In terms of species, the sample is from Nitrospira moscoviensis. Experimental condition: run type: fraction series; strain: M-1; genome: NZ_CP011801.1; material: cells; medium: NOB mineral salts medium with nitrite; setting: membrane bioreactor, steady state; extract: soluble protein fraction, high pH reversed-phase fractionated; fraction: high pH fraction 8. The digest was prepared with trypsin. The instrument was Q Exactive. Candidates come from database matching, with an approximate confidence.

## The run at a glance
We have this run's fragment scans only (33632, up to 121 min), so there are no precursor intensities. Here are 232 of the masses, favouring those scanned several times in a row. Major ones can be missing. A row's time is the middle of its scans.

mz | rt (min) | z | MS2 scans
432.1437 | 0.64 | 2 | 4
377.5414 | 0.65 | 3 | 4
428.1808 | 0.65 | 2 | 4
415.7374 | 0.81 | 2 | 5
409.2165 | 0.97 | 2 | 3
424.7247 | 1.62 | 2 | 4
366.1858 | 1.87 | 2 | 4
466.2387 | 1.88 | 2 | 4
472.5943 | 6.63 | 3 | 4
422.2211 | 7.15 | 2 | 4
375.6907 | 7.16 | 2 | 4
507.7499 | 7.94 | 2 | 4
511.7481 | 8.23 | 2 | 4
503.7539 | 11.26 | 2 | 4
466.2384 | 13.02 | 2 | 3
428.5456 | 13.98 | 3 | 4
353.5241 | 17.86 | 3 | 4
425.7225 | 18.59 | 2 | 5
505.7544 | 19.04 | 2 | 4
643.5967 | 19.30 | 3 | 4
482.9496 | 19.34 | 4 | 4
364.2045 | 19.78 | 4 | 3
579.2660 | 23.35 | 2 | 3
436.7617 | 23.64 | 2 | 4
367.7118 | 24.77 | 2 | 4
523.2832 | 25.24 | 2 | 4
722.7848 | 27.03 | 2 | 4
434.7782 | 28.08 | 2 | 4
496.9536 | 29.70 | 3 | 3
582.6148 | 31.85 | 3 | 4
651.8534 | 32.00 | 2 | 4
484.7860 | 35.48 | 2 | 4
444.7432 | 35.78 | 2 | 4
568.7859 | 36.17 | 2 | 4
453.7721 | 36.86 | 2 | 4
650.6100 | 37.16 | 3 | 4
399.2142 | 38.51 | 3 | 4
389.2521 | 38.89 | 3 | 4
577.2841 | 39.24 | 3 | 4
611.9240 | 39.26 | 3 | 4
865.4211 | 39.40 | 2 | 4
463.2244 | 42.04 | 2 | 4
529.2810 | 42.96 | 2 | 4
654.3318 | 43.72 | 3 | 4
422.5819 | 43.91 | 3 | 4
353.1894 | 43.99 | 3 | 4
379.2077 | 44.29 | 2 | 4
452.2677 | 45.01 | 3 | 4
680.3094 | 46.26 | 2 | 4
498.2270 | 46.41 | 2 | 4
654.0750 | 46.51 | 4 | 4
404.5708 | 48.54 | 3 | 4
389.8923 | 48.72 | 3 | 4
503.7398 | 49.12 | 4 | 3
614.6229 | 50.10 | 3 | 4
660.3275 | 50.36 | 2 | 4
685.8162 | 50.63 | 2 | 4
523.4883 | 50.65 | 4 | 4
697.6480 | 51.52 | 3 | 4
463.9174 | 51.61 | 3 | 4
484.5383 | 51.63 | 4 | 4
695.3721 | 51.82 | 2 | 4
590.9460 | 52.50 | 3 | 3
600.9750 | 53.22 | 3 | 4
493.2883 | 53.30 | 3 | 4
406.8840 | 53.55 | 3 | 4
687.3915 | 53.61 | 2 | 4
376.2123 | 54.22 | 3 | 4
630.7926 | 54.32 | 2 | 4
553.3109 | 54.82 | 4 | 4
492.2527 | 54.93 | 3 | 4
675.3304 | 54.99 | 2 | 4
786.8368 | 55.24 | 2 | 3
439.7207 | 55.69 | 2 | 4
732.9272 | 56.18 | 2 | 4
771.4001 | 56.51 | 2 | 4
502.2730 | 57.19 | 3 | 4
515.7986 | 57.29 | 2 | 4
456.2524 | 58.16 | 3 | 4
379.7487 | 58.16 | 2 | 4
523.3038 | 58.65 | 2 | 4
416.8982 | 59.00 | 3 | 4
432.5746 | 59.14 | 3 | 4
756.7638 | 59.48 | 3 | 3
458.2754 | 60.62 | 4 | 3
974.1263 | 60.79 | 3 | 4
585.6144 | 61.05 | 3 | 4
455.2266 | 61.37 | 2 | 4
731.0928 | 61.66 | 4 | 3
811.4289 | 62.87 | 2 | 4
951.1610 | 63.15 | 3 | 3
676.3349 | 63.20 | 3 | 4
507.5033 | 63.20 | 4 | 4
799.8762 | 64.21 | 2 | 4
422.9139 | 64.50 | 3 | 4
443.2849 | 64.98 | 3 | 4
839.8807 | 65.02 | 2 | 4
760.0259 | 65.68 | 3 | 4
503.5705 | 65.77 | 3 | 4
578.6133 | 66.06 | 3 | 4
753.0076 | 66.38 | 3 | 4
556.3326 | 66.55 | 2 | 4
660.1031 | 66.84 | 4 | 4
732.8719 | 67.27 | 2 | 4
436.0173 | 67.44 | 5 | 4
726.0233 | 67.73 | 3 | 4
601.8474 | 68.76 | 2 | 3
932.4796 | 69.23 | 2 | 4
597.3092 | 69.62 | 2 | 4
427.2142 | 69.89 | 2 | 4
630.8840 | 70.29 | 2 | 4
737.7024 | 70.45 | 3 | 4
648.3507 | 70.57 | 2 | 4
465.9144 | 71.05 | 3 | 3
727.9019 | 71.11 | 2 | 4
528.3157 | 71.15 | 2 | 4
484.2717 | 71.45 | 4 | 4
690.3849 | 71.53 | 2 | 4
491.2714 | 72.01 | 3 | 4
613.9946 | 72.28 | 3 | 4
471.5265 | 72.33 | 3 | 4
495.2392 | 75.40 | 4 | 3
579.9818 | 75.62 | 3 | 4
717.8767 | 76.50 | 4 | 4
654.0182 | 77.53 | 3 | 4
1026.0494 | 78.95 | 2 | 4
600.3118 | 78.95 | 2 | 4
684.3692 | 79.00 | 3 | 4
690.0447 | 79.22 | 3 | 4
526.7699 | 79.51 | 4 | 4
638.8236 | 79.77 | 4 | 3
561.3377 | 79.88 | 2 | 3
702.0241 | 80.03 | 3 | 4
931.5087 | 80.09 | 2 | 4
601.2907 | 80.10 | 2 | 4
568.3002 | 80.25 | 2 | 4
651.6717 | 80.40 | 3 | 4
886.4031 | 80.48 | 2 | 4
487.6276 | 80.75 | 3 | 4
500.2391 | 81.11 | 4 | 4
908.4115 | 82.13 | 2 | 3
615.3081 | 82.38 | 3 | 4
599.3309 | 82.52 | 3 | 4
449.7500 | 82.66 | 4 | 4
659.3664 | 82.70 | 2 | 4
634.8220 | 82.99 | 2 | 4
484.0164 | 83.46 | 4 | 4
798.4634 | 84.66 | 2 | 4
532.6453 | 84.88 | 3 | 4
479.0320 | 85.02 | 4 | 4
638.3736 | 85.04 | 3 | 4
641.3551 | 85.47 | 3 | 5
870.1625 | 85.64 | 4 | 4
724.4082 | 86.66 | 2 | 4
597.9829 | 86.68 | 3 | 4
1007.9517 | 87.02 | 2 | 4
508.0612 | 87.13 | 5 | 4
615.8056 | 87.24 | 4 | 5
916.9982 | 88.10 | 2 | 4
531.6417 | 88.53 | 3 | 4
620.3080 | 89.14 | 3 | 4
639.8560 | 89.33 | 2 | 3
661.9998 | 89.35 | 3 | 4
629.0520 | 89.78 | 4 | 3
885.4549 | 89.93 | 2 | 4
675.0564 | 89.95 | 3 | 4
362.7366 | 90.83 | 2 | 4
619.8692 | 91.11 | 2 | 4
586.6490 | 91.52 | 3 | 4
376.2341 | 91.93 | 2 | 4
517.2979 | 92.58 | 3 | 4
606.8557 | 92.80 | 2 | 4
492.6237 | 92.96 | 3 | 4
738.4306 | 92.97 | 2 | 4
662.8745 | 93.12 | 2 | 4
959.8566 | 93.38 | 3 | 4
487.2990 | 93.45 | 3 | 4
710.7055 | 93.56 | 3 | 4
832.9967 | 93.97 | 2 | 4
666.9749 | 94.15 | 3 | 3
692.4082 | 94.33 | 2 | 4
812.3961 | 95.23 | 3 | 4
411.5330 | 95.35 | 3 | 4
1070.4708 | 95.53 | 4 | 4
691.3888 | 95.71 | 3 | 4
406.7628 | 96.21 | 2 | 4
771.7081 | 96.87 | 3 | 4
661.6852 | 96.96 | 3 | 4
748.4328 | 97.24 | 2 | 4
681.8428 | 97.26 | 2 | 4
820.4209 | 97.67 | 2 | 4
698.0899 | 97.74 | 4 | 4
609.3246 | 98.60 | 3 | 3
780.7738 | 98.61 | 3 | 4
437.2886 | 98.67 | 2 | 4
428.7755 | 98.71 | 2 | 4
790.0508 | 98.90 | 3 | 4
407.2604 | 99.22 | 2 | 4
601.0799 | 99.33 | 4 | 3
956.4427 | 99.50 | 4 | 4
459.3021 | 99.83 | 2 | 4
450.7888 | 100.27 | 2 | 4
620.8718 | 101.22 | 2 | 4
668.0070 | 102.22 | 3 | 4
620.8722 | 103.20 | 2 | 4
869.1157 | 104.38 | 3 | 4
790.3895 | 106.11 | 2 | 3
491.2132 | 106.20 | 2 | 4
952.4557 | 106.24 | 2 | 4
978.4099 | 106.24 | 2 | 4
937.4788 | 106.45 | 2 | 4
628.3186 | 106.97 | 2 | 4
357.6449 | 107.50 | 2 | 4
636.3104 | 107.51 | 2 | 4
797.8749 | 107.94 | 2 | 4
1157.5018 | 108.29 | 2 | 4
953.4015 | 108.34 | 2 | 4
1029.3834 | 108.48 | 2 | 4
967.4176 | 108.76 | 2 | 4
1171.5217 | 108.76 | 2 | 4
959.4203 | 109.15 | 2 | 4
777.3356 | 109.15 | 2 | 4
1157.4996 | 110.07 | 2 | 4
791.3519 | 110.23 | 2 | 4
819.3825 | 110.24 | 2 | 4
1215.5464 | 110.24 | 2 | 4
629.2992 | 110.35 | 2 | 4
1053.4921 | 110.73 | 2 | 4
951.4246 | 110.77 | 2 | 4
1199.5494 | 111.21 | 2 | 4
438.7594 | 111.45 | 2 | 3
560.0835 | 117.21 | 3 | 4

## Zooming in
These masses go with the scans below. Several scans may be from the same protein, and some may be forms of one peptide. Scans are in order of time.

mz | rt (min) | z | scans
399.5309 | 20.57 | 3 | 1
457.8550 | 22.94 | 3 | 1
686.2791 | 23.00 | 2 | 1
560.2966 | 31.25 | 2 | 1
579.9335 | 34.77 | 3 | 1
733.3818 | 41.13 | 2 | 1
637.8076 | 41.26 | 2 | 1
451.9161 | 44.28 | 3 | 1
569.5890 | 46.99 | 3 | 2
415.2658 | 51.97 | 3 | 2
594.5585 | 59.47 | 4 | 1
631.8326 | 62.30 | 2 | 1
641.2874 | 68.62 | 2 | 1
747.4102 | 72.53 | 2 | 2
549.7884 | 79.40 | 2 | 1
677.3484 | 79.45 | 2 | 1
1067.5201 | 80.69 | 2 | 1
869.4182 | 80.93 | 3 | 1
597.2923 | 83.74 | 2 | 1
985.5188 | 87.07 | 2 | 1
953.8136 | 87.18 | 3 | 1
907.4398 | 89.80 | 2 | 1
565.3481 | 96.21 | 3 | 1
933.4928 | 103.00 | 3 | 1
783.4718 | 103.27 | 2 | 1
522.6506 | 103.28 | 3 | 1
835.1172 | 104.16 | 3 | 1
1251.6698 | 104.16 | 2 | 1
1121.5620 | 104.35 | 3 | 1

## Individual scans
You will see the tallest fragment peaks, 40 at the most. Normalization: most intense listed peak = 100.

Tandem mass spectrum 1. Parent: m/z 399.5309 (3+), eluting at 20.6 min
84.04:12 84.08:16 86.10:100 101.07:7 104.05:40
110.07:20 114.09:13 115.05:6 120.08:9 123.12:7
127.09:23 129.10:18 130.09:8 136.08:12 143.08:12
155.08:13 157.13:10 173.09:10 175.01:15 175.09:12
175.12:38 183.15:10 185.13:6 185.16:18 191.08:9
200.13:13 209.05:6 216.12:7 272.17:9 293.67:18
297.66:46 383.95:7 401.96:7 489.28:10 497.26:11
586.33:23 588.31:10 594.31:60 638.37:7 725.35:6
Identified fragments: 175.12 (y1), 497.26 (y4), 594.31 (y5), 297.66 (y5(2+)), 725.35 (y6), 173.09 (a2), 127.09 (int. PG-CO), 155.08 (int. PG), 157.13 (int. AI-CO), 185.13 (int. AI), 84.04 (imm E-H2O), 86.10 (imm L/I), 101.07 (imm Q), 104.05 (imm M), 110.07 (imm H)
Proposed peptide: EAIASMPGQHR
Conf.: 90%

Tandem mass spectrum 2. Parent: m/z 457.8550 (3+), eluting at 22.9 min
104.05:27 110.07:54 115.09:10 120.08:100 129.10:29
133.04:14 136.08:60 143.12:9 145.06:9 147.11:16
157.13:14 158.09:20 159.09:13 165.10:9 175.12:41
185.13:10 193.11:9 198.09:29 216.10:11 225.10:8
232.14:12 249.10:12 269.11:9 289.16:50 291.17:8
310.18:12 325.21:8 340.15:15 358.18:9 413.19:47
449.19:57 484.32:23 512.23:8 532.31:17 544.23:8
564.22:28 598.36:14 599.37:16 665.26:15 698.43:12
Identified fragments: 175.12 (y1), 232.14 (y2), 289.16 (y3), 449.19 (y4), 225.10 (y4(2+)), 564.22 (y5), 665.26 (y6), 413.19 (b3), 544.23 (b4), 158.09 (y1-NH3), 269.11 (int. HM), 104.05 (imm M), 110.07 (imm H), 120.08 (imm F), 133.04 (imm C(cam)), 136.08 (imm Y)
Proposed peptide: FQHMYTDC(cam)GGR
Conf.: 99%

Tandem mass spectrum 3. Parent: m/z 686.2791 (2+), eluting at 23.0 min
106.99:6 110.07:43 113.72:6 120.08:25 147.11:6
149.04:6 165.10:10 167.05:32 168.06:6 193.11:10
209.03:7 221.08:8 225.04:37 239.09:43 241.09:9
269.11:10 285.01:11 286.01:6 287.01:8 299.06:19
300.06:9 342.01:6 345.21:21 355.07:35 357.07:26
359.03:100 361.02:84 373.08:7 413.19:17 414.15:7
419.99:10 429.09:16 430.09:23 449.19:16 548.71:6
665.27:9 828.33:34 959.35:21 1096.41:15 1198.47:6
The same neutral mass as scan 2, at another charge and at about the same time. Shared peaks include that scan's b3, y4 and y6.
Identified fragments: 449.19 (y4), 665.27 (y6), 828.33 (y7), 1096.41 (y9), 548.71 (y9(2+)), 413.19 (b3), 110.07 (imm H), 120.08 (imm F)
Proposed peptide: FQHMYTDC(cam)GGR
Conf.: 99%

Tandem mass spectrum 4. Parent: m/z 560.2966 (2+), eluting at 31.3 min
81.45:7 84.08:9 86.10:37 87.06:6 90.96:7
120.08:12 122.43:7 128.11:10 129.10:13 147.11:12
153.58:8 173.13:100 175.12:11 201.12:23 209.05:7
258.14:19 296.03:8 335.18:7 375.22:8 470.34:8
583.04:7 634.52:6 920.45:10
Identified fragments: 147.11 (y1), 375.22 (y3), 201.12 (b2), 258.14 (b3), 129.10 (y1-H2O), 173.13 (a2), 84.08 (imm K-NH3), 86.10 (imm L/I)
Proposed peptide: SIGASTDIVEK
Conf.: 65%

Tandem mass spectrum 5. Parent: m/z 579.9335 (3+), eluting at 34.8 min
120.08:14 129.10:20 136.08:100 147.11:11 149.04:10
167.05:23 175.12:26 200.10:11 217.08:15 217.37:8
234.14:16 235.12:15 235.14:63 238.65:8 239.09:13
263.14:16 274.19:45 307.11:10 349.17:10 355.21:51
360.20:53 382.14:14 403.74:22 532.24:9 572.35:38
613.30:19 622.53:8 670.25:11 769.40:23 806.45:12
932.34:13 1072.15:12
Identified fragments: 175.12 (y1), 572.35 (y5), 355.21 (y6(2+)), 806.45 (y7), 403.74 (y7(2+)), 382.14 (b3), 307.11 (b6(2+)), 670.25 (b7), 932.34 (b9), 217.08 (a2), 120.08 (imm F)
Proposed peptide: DEHGSSGFDPHGIVQR
Conf.: 90%

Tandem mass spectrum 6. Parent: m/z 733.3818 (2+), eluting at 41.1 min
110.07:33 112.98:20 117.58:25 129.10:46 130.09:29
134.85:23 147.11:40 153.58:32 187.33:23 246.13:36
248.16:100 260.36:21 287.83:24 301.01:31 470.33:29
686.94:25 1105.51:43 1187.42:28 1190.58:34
Identified fragments: 147.11 (y1), 248.16 (y2), 1105.51 (b10), 129.10 (y1-H2O), 130.09 (y1-NH3)
Proposed peptide: QRAESFLGESITK
Conf.: 90%

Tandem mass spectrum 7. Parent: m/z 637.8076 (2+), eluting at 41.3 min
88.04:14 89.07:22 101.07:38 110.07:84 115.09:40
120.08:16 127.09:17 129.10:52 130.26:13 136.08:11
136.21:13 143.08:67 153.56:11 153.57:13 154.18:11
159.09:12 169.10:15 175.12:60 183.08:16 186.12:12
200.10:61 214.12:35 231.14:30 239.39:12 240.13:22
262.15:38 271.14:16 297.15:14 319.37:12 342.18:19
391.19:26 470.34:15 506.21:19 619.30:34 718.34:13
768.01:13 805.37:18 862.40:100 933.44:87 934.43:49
Identified fragments: 175.12 (y1), 262.15 (y2), 391.19 (y3), 506.21 (y4), 619.30 (y5), 862.40 (y7), 933.44 (y8), 143.08 (b2), 214.12 (b3), 342.18 (b4), 115.09 (a2), 186.12 (a3), 200.10 (int. AQ), 271.14 (int. AAQ), 88.04 (imm D), 101.07 (imm Q), 159.09 (imm W)
Proposed peptide: AAAQAGWLDESR
Conf.: 99%

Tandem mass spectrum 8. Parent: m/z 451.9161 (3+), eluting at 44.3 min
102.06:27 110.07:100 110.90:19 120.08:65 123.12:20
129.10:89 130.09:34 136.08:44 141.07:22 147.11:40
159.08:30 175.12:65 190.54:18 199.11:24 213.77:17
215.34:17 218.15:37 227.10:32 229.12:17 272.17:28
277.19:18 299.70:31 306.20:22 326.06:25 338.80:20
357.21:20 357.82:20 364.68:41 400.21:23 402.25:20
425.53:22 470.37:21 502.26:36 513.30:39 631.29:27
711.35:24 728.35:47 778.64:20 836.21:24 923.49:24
Identified fragments: 175.12 (y1), 272.17 (y2), 502.26 (y4), 631.29 (y5), 728.35 (y6), 364.68 (y6(2+)), 400.21 (b4), 513.30 (b5), 129.10 (a2), 357.21 (int. KDL), 102.06 (imm E)
Proposed peptide: GVKDLLPEETPR
Conf.: 99%

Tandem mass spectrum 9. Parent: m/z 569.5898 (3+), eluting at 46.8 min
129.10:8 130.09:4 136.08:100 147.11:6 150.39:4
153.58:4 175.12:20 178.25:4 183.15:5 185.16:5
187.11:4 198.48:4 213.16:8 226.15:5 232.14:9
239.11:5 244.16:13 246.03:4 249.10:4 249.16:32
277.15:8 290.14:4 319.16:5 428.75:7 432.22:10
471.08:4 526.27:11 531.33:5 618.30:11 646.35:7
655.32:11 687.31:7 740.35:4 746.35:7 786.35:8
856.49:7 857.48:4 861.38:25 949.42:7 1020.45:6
Identified fragments: 175.12 (y1), 290.14 (y2), 526.27 (y4), 655.32 (y5), 786.35 (y6), 949.42 (y7), 1020.45 (y8), 239.11 (b2), 687.31 (b6), 319.16 (y5-H2O(2+)), 136.08 (imm Y)
Proposed peptide: HTYDGLAYMEHVDR
Conf.: 99%

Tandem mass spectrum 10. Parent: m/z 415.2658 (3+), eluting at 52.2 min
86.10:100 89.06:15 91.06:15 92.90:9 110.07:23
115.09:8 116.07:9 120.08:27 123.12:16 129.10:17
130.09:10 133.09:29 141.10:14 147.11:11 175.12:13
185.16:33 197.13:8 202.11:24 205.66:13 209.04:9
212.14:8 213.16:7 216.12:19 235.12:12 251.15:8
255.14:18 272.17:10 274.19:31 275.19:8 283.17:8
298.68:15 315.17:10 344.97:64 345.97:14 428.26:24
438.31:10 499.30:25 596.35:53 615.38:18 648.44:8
Identified fragments: 175.12 (y1), 272.17 (y2), 428.26 (y4), 499.30 (y5), 596.35 (y6), 298.68 (y6(2+)), 438.31 (b4), 648.44 (b6), 255.14 (y2-NH3), 86.10 (imm L/I)
Proposed peptide: LKVPPLPAGVPR
Conf.: 99%

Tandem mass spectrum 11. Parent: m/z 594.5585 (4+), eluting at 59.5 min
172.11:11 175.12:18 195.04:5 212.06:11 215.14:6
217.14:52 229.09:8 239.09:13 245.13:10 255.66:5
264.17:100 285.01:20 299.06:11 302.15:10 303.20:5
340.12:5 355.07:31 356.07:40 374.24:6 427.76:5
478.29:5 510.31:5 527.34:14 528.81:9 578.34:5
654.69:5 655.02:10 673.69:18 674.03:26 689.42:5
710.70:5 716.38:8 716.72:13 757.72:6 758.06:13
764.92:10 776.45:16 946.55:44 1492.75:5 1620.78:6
Identified fragments: 175.12 (y1), 527.34 (y4), 264.17 (y4(2+)), 427.76 (y7(2+)), 478.29 (y8(2+)), 528.81 (y9(2+)), 578.34 (y10(2+)), 764.92 (y13(2+)), 654.69 (y17(3+)), 673.69 (y18(3+)), 716.38 (y19(3+)), 229.09 (b2), 510.31 (y4-NH3), 255.66 (y4-NH3(2+)), 212.06 (b2-NH3), 340.12 (b3-NH3), 655.02 (y17(3+) isotope), 674.03 (y18(3+) isotope), 716.72 (y19(3+) isotope)
Proposed peptide: NNQGGGYRPFEVTTIVDPVRR
Conf.: 99%

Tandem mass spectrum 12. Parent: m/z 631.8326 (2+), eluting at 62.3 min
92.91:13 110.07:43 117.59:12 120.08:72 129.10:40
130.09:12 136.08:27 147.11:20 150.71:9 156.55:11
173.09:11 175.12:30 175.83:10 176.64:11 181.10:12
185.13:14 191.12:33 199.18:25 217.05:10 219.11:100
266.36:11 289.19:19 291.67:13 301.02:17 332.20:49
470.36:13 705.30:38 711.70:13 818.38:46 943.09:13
Identified fragments: 147.11 (y1), 289.19 (y3), 705.30 (y7), 818.38 (y8), 219.11 (b2), 332.20 (b3), 129.10 (y1-H2O), 130.09 (y1-NH3), 191.12 (a2), 185.13 (int. AL), 120.08 (imm F)
Proposed peptide: FALIIGDDEAAK
Conf.: 99%

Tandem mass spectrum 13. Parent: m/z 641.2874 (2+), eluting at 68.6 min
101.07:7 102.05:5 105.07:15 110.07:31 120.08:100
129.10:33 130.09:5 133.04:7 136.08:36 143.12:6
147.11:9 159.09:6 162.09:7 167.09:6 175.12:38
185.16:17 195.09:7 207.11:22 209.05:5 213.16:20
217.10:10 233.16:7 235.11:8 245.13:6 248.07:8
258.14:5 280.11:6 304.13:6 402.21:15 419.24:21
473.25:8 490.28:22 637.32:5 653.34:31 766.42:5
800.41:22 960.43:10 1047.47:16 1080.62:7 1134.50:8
Identified fragments: 175.12 (y1), 419.24 (y3), 490.28 (y4), 653.34 (y5), 800.41 (y6), 960.43 (y7), 1047.47 (y8), 1134.50 (y9), 235.11 (b2), 402.21 (y3-NH3), 473.25 (y4-NH3), 217.10 (b2-H2O), 304.13 (b3-H2O), 207.11 (a2), 245.13 (int. PF), 248.07 (int. SC(cam)), 120.08 (imm F), 133.04 (imm C(cam)), 136.08 (imm Y)
Proposed peptide: FSSC(cam)FYAPFR
Conf.: 99%

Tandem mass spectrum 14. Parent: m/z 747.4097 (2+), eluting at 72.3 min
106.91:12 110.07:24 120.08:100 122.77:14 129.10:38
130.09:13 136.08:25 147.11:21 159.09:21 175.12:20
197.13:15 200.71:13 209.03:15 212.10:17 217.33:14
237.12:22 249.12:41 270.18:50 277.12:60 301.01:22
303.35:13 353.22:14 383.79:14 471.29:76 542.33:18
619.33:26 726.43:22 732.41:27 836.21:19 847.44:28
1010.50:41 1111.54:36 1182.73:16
Identified fragments: 147.11 (y1), 619.33 (y6), 732.41 (y7), 847.44 (y8), 1010.50 (y9), 1111.54 (y10), 270.18 (b3), 130.09 (y1-NH3), 129.10 (a2), 136.08 (imm Y)
Proposed peptide: VGILTYDIGSNTLK
Conf.: 90%

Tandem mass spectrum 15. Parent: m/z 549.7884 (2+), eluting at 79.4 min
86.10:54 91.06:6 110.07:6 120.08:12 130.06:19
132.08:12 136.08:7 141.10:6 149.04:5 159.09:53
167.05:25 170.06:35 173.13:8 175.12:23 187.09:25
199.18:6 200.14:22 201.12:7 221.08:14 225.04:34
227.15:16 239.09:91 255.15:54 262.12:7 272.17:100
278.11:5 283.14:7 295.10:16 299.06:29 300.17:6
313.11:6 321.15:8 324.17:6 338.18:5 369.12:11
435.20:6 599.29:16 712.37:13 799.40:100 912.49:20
Identified fragments: 175.12 (y1), 338.18 (y2), 599.29 (y4), 712.37 (y5), 799.40 (y6), 912.49 (y7), 300.17 (b2), 321.15 (y2-NH3), 435.20 (y3-NH3), 272.17 (a2), 173.13 (int. IS-CO), 201.12 (int. IS), 262.12 (int. FN), 278.11 (int. NY), 86.10 (imm L/I), 120.08 (imm F), 136.08 (imm Y), 159.09 (imm W)
Proposed peptide: WISIFNYR
Conf.: 99%

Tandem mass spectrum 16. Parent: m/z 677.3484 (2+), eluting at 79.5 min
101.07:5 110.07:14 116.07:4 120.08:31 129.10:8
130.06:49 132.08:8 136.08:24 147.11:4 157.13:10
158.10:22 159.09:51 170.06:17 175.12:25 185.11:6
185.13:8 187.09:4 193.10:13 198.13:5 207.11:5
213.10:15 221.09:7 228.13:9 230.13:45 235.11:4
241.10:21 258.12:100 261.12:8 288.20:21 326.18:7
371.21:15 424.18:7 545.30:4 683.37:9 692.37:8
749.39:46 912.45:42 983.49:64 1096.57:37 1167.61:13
Identified fragments: 175.12 (y1), 288.20 (y2), 545.30 (y4), 692.37 (y5), 749.39 (y6), 912.45 (y7), 983.49 (y8), 1096.57 (y9), 1167.61 (y10), 258.12 (b2), 371.21 (b3), 230.13 (a2), 157.13 (int. AI-CO), 185.13 (int. AI), 193.10 (int. YG-CO), 207.11 (int. AY-CO), 221.09 (int. YG), 235.11 (int. AY), 101.07 (imm Q), 120.08 (imm F), 136.08 (imm Y), 159.09 (imm W)
Proposed peptide: WAIAYGFQEIR
Conf.: 99%

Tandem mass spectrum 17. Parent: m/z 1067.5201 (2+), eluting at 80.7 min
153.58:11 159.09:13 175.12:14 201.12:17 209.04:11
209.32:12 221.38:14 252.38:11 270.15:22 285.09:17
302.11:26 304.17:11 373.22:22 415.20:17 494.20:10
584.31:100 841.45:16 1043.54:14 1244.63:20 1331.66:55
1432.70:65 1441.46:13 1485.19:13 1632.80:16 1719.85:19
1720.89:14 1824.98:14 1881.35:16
Identified fragments: 175.12 (y1), 373.22 (y3), 584.31 (y5), 841.45 (y8), 1043.54 (y10), 1244.63 (y12), 1331.66 (y13), 1432.70 (y14), 1632.80 (y16), 1719.85 (y17), 302.11 (b2), 415.20 (b3), 201.12 (int. IS), 159.09 (imm W)
Proposed peptide: WDISSITSSNTTGSIPNPTR
Conf.: 99%

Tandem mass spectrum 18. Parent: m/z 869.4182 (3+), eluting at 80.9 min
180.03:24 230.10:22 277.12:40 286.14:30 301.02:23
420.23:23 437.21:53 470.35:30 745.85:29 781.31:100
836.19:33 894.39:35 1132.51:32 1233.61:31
Identified fragments: 437.21 (y3), 781.31 (y7), 894.39 (y8), 1132.51 (y10), 277.12 (int. FE), 286.14 (int. DGI)
Proposed peptide: LKDGIFEVLATNGDTHLGGDDFDR isolated at M+1
Conf.: 55%
Other possibilities: LKDGIFEVLATN(deam)GDTHLGGDDFDR (5%)

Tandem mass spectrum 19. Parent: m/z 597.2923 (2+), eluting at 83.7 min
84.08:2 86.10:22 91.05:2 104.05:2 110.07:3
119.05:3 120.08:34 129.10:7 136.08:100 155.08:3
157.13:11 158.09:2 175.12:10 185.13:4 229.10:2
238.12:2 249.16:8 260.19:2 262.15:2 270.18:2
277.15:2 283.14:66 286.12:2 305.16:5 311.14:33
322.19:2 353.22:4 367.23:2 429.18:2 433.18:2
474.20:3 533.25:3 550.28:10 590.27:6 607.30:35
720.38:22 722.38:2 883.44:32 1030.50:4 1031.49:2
Identified fragments: 175.12 (y1), 322.19 (y2), 550.28 (y4), 607.30 (y5), 720.38 (y6), 883.44 (y7), 1030.50 (y8), 311.14 (b2), 474.20 (b3), 158.09 (y1-NH3), 305.16 (y2-NH3), 533.25 (y4-NH3), 590.27 (y5-NH3), 283.14 (a2), 155.08 (int. GP), 229.10 (int. PM), 249.16 (int. YL-CO), 277.15 (int. YL), 286.12 (int. GPM), 433.18 (int. GPMF), 86.10 (imm L/I), 104.05 (imm M), 120.08 (imm F), 136.08 (imm Y)
Proposed peptide: YFYLGPMFR
Conf.: 99%

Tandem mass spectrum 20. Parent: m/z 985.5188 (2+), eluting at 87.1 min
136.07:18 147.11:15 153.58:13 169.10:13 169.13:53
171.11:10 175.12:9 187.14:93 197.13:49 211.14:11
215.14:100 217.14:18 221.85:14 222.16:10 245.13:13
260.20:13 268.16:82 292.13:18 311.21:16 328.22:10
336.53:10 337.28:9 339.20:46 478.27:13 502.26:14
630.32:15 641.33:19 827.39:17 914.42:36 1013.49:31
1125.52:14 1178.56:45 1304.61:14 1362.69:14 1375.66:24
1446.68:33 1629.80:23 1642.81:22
Identified fragments: 147.11 (y1), 260.20 (y2), 478.27 (y4), 641.33 (y5), 827.39 (y7), 914.42 (y8), 1013.49 (y9), 1304.61 (y11), 1375.66 (y12), 1446.68 (y13), 1642.81 (y15), 215.14 (b2), 328.22 (b3), 197.13 (b2-H2O), 187.14 (a2), 171.11 (int. VA), 211.14 (int. LP), 217.14 (int. MI-CO), 245.13 (int. MI), 268.16 (int. PVA), 292.13 (int. YQ), 339.20 (int. PVAA), 502.26 (int. PVAAY), 630.32 (int. PVAAYQ), 136.07 (imm Y)
Proposed peptide: TLLPVAAYQVSGEYSMIK
Conf.: 99%

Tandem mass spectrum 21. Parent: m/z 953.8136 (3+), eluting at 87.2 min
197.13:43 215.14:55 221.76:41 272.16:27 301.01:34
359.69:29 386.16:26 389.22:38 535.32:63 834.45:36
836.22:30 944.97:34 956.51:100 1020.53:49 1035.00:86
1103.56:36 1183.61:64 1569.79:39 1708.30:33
Identified fragments: 535.32 (y4), 834.45 (y7), 1020.53 (y9), 1183.61 (y10), 1569.79 (y13), 215.14 (b2), 197.13 (b2-H2O), 272.16 (int. TIG), 389.22 (int. PYK)
Proposed peptide: ITIGTFGTPSSNIEAWYSVNGQPYKK isolated at M+1
Conf.: 45%
Other possibilities: ITIGTFGTPSSN(deam)IEAWYSVNGQPYKK (10%)

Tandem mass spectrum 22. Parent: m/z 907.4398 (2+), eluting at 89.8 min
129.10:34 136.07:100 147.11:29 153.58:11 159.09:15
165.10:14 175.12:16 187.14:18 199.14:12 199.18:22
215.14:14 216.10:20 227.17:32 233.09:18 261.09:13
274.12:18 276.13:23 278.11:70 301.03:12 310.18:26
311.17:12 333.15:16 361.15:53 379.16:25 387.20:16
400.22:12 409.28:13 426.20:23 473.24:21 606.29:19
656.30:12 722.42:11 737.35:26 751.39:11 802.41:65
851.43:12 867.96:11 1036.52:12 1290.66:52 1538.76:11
Identified fragments: 147.11 (y1), 310.18 (y2), 473.24 (y3), 737.35 (y5), 1036.52 (y7), 278.11 (b2), 379.16 (b3), 129.10 (y1-H2O), 261.09 (b2-NH3), 361.15 (b3-H2O), 187.14 (int. TL-CO), 215.14 (int. TL), 216.10 (int. NT), 400.22 (int. NTLA), 136.07 (imm Y), 159.09 (imm W)
Proposed peptide: YNTLANTWITYYYK
Conf.: 99%

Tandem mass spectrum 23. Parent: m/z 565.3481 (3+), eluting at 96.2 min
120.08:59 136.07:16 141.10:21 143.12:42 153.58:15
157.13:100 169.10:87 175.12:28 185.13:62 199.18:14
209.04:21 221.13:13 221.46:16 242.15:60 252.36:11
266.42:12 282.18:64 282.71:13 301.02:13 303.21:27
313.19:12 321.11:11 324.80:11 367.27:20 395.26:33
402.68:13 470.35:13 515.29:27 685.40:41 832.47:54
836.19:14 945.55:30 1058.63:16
Identified fragments: 303.21 (y2), 515.29 (y4), 685.40 (y6), 832.47 (y7), 945.55 (y8), 1058.63 (y9), 185.13 (b2), 242.15 (b3), 157.13 (a2), 141.10 (int. PA-CO), 169.10 (int. PA), 282.18 (int. IPA), 395.26 (int. IPAI), 120.08 (imm F)
Proposed peptide: ALGIPAIILFGIPDRK
Conf.: 99%

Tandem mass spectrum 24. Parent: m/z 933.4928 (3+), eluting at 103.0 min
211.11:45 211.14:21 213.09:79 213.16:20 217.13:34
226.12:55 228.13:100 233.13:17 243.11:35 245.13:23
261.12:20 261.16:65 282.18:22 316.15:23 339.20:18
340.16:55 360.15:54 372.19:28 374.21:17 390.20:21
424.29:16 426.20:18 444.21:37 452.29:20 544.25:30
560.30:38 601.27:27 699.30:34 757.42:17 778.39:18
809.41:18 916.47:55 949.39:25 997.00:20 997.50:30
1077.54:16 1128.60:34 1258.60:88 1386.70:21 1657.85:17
Identified fragments: 243.11 (y2), 544.25 (y5), 601.27 (y6), 949.39 (y10), 1258.60 (y13), 1386.70 (y14), 1657.85 (y17), 1128.60 (y23(2+)), 228.13 (b2), 444.21 (b4), 211.11 (b2-NH3), 426.20 (b4-H2O), 282.18 (int. PLA), 316.15 (int. TDV), 339.20 (int. PLAG), 452.29 (int. PLAGL)
Proposed peptide: VQTDVPLAGLFSALKPLVSSSSGPGFSH
Conf.: 90%

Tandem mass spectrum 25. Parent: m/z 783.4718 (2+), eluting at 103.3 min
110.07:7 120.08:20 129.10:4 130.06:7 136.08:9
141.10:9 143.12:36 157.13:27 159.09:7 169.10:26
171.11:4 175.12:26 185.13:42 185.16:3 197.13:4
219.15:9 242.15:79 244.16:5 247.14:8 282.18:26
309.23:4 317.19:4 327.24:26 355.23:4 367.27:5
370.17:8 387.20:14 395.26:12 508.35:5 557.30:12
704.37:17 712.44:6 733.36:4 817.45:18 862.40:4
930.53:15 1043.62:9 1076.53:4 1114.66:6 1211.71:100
Relative to scan 23, this peptide measures about 128.09 Da lighter. Shared peaks include that scan's b2 and b3. Moved by the same mass: scan 23's y2 to 175.12 (y1 here), y4 to 387.20 (y3 here), y6 to 557.30 (y5 here), y7 to 704.37 (y6 here), y8 to 817.45 (y7 here).
Identified fragments: 175.12 (y1), 387.20 (y3), 557.30 (y5), 704.37 (y6), 817.45 (y7), 930.53 (y8), 1043.62 (y9), 1114.66 (y10), 1211.71 (y11), 185.13 (b2), 242.15 (b3), 355.23 (b4), 370.17 (y3-NH3), 157.13 (a2), 327.24 (a4), 141.10 (int. PA-CO), 143.12 (int. LG-CO), 169.10 (int. PA), 171.11 (int. LG), 282.18 (int. IPA), 395.26 (int. IPAI), 508.35 (int. PAIIL), 120.08 (imm F)
Proposed peptide: ALGIPAIILFGIPDR
Conf.: 99%

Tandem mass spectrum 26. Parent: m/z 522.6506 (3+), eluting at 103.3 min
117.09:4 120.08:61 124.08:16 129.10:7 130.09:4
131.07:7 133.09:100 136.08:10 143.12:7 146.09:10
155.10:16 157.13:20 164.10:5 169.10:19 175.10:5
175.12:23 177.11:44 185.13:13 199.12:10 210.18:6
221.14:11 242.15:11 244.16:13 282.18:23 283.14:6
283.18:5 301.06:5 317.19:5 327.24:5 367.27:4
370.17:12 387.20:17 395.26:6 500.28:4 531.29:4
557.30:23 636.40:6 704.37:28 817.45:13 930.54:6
The same neutral mass as scan 25, at another charge and at about the same time. The peaks in common include scan 25's b2, b3, y1, y3, y5, y6, y7 and y8.
Identified fragments: 175.12 (y1), 387.20 (y3), 500.28 (y4), 557.30 (y5), 704.37 (y6), 817.45 (y7), 930.54 (y8), 185.13 (b2), 242.15 (b3), 636.40 (b7), 370.17 (y3-NH3), 157.13 (a2), 282.18 (int. IPA), 395.26 (int. IPAI), 120.08 (imm F)
Proposed peptide: ALGIPAIILFGIPDR
Conf.: 99%

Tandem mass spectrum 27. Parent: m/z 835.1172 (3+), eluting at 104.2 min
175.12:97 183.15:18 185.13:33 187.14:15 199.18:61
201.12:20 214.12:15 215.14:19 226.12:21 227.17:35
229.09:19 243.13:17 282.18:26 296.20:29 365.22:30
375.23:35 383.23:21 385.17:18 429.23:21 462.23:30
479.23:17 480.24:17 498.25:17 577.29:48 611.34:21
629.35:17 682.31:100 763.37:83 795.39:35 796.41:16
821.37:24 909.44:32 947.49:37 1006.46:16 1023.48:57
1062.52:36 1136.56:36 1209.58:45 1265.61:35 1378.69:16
Identified fragments: 175.12 (y1), 462.23 (y4), 682.31 (y6), 795.39 (y7), 909.44 (y8), 1023.48 (y9), 1136.56 (y10), 1265.61 (y11), 1378.69 (y12), 227.17 (b2), 429.23 (b4), 629.35 (b6), 1006.46 (y9-NH3), 296.20 (b3-H2O), 611.34 (b6-H2O), 199.18 (a2), 185.13 (int. AL), 187.14 (int. LT-CO), 201.12 (int. LS), 215.14 (int. LT), 229.09 (int. NN), 243.13 (int. LE), 282.18 (int. LPA), 383.23 (int. PALT)
Proposed peptide: LLSDLSLPALTLEINNLGYTADR isolated at M+1
Conf.: 99%

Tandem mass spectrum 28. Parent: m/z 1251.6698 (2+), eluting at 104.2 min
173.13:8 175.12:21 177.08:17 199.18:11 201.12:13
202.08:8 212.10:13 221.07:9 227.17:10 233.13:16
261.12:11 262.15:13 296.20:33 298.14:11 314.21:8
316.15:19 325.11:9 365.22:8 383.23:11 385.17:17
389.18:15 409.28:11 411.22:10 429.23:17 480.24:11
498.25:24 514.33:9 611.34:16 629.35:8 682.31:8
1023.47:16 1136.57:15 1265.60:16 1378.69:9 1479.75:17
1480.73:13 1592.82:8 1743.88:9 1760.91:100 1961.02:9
Identified fragments: 175.12 (y1), 682.31 (y6), 1023.47 (y9), 1136.57 (y10), 1265.60 (y11), 1378.69 (y12), 1479.75 (y13), 1592.82 (y14), 1760.91 (y16), 1961.02 (y18), 227.17 (b2), 314.21 (b3), 429.23 (b4), 629.35 (b6), 1743.88 (y16-NH3), 296.20 (b3-H2O), 411.22 (b4-H2O), 611.34 (b6-H2O), 199.18 (a2), 173.13 (int. LS-CO), 201.12 (int. LS), 298.14 (int. LSD-H2O), 316.15 (int. LSD), 383.23 (int. PALT)
Proposed peptide: LLSDLSLPALTLEINNLGYTADR
Conf.: 99%

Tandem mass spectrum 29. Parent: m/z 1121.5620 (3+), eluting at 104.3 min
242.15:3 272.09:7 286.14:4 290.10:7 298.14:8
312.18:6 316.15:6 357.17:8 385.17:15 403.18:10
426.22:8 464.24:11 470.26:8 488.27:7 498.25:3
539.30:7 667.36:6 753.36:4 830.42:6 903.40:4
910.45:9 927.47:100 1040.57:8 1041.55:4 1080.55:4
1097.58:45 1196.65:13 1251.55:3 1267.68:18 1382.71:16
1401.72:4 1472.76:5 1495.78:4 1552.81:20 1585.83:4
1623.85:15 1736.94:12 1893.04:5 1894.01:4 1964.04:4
Identified fragments: 312.18 (y2), 426.22 (y3), 539.30 (y4), 667.36 (y5), 830.42 (y6), 927.47 (y7), 464.24 (y7(2+)), 1040.57 (y8), 1097.58 (y9), 1196.65 (y10), 1267.68 (y11), 1382.71 (y12), 1552.81 (y14), 1623.85 (y15), 1736.94 (y16), 1893.04 (y18), 1964.04 (y19), 316.15 (b3), 403.18 (b4), 903.40 (b9), 1251.55 (b12), 910.45 (y7-NH3), 1080.55 (y9-NH3), 298.14 (b3-H2O), 385.17 (b4-H2O), 498.25 (b5-H2O), 242.15 (int. QL), 272.09 (int. SDS-H2O), 286.14 (int. GLD), 290.10 (int. SDS), 357.17 (int. AGLD), 753.36 (int. PYQLNH)
Proposed peptide: LSDSLSDNAQGYFAGVLAGLDAVGIPYQLNHR isolated at M+1
Conf.: 99%

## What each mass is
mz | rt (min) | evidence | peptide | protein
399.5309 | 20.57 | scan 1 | EAIASMPGQHR | hemB
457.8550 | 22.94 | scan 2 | FQHMYTDC(cam)GGR | Fibronectin type-III domain-containing protein (A0A0K2GFN6)
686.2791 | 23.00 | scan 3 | FQHMYTDC(cam)GGR | Fibronectin type-III domain-containing protein (A0A0K2GFN6)
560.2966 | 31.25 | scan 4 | SIGASTDIVEK (uncertain) | hisS, if the peptide is right
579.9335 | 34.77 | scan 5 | DEHGSSGFDPHGIVQR | hemB
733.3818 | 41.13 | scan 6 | QRAESFLGESITK | dnaK
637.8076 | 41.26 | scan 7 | AAAQAGWLDESR | hemB
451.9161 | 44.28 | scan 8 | GVKDLLPEETPR | hisS
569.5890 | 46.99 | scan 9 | HTYDGLAYMEHVDR | Fibronectin type-III domain-containing protein (A0A0K2GFN6)
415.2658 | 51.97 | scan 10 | LKVPPLPAGVPR | dnaK
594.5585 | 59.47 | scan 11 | NNQGGGYRPFEVTTIVDPVRR | Fibronectin type-III domain-containing protein (A0A0K2GFN6)
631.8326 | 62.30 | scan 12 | FALIIGDDEAAK | hisS
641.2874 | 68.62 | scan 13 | FSSC(cam)FYAPFR | hemB
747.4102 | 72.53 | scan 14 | VGILTYDIGSNTLK | Fibronectin type-III domain-containing protein (A0A0K2GFN6)
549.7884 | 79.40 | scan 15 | WISIFNYR | Fibronectin type-III domain-containing protein (A0A0K2GFN6)
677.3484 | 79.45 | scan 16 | WAIAYGFQEIR | hisS
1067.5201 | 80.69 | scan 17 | WDISSITSSNTTGSIPNPTR | Fibronectin type-III domain-containing protein (A0A0K2GFN6)
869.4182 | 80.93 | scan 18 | LKDGIFEVLATNGDTHLGGDDFDR isolated at M+1 (uncertain) | dnaK, if the peptide is right
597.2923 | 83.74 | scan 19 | YFYLGPMFR | hisS
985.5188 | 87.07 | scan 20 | TLLPVAAYQVSGEYSMIK | hemB
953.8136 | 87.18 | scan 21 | ITIGTFGTPSSNIEAWYSVNGQPYKK isolated at M+1 (only a guess) | Fibronectin type-III domain-containing protein (A0A0K2GFN6), if the peptide is right
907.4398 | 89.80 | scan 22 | YNTLANTWITYYYK | Fibronectin type-III domain-containing protein (A0A0K2GFN6)
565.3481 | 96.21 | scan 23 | ALGIPAIILFGIPDRK | hemB
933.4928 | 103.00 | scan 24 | VQTDVPLAGLFSALKPLVSSSSGPGFSH | hisS
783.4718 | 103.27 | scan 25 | ALGIPAIILFGIPDR | hemB
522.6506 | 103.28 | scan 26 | ALGIPAIILFGIPDR | hemB
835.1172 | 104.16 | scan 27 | LLSDLSLPALTLEINNLGYTADR isolated at M+1 | hisS
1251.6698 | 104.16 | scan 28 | LLSDLSLPALTLEINNLGYTADR | hisS
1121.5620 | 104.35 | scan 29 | LSDSLSDNAQGYFAGVLAGLDAVGIPYQLNHR isolated at M+1 | hisS

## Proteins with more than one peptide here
- Scans 1, 5, 7, 13, 20, 23, 25 and 26: 7 peptides of Delta-aminolevulinic acid dehydratase (hemB, A0A0K2GB49). These scans cover residues 45-55, 70-101, 196-205 and 264-293 of its 323 residues.
- Scans 2, 3, 9, 11, 14, 15, 17 and 22: 7 peptides of Fibronectin type-III domain-containing protein (NITMOv2_3374, A0A0K2GFN6). These scans cover residues 136-149, 217-230, 233-253, 266-285, 618-628, 663-676 and 703-710 of its 779 residues. Scan 21 may belong here too.
- Scans 6 and 10: 2 peptides of Chaperone protein DnaK (dnaK, A0A0K2GIK4). These scans cover residues 121-133 and 446-457 of its 606 residues. Scan 18 may belong here too.
- Scans 8, 12, 16, 19, 24, 27, 28 and 29: 7 peptides of Histidine--tRNA ligase (hisS, A0A0K2GJW2). These scans cover residues 7-18, 29-39, 103-111, 149-171, 222-253, 377-388 and 400-427 of its 427 residues. Scan 4 may belong here too.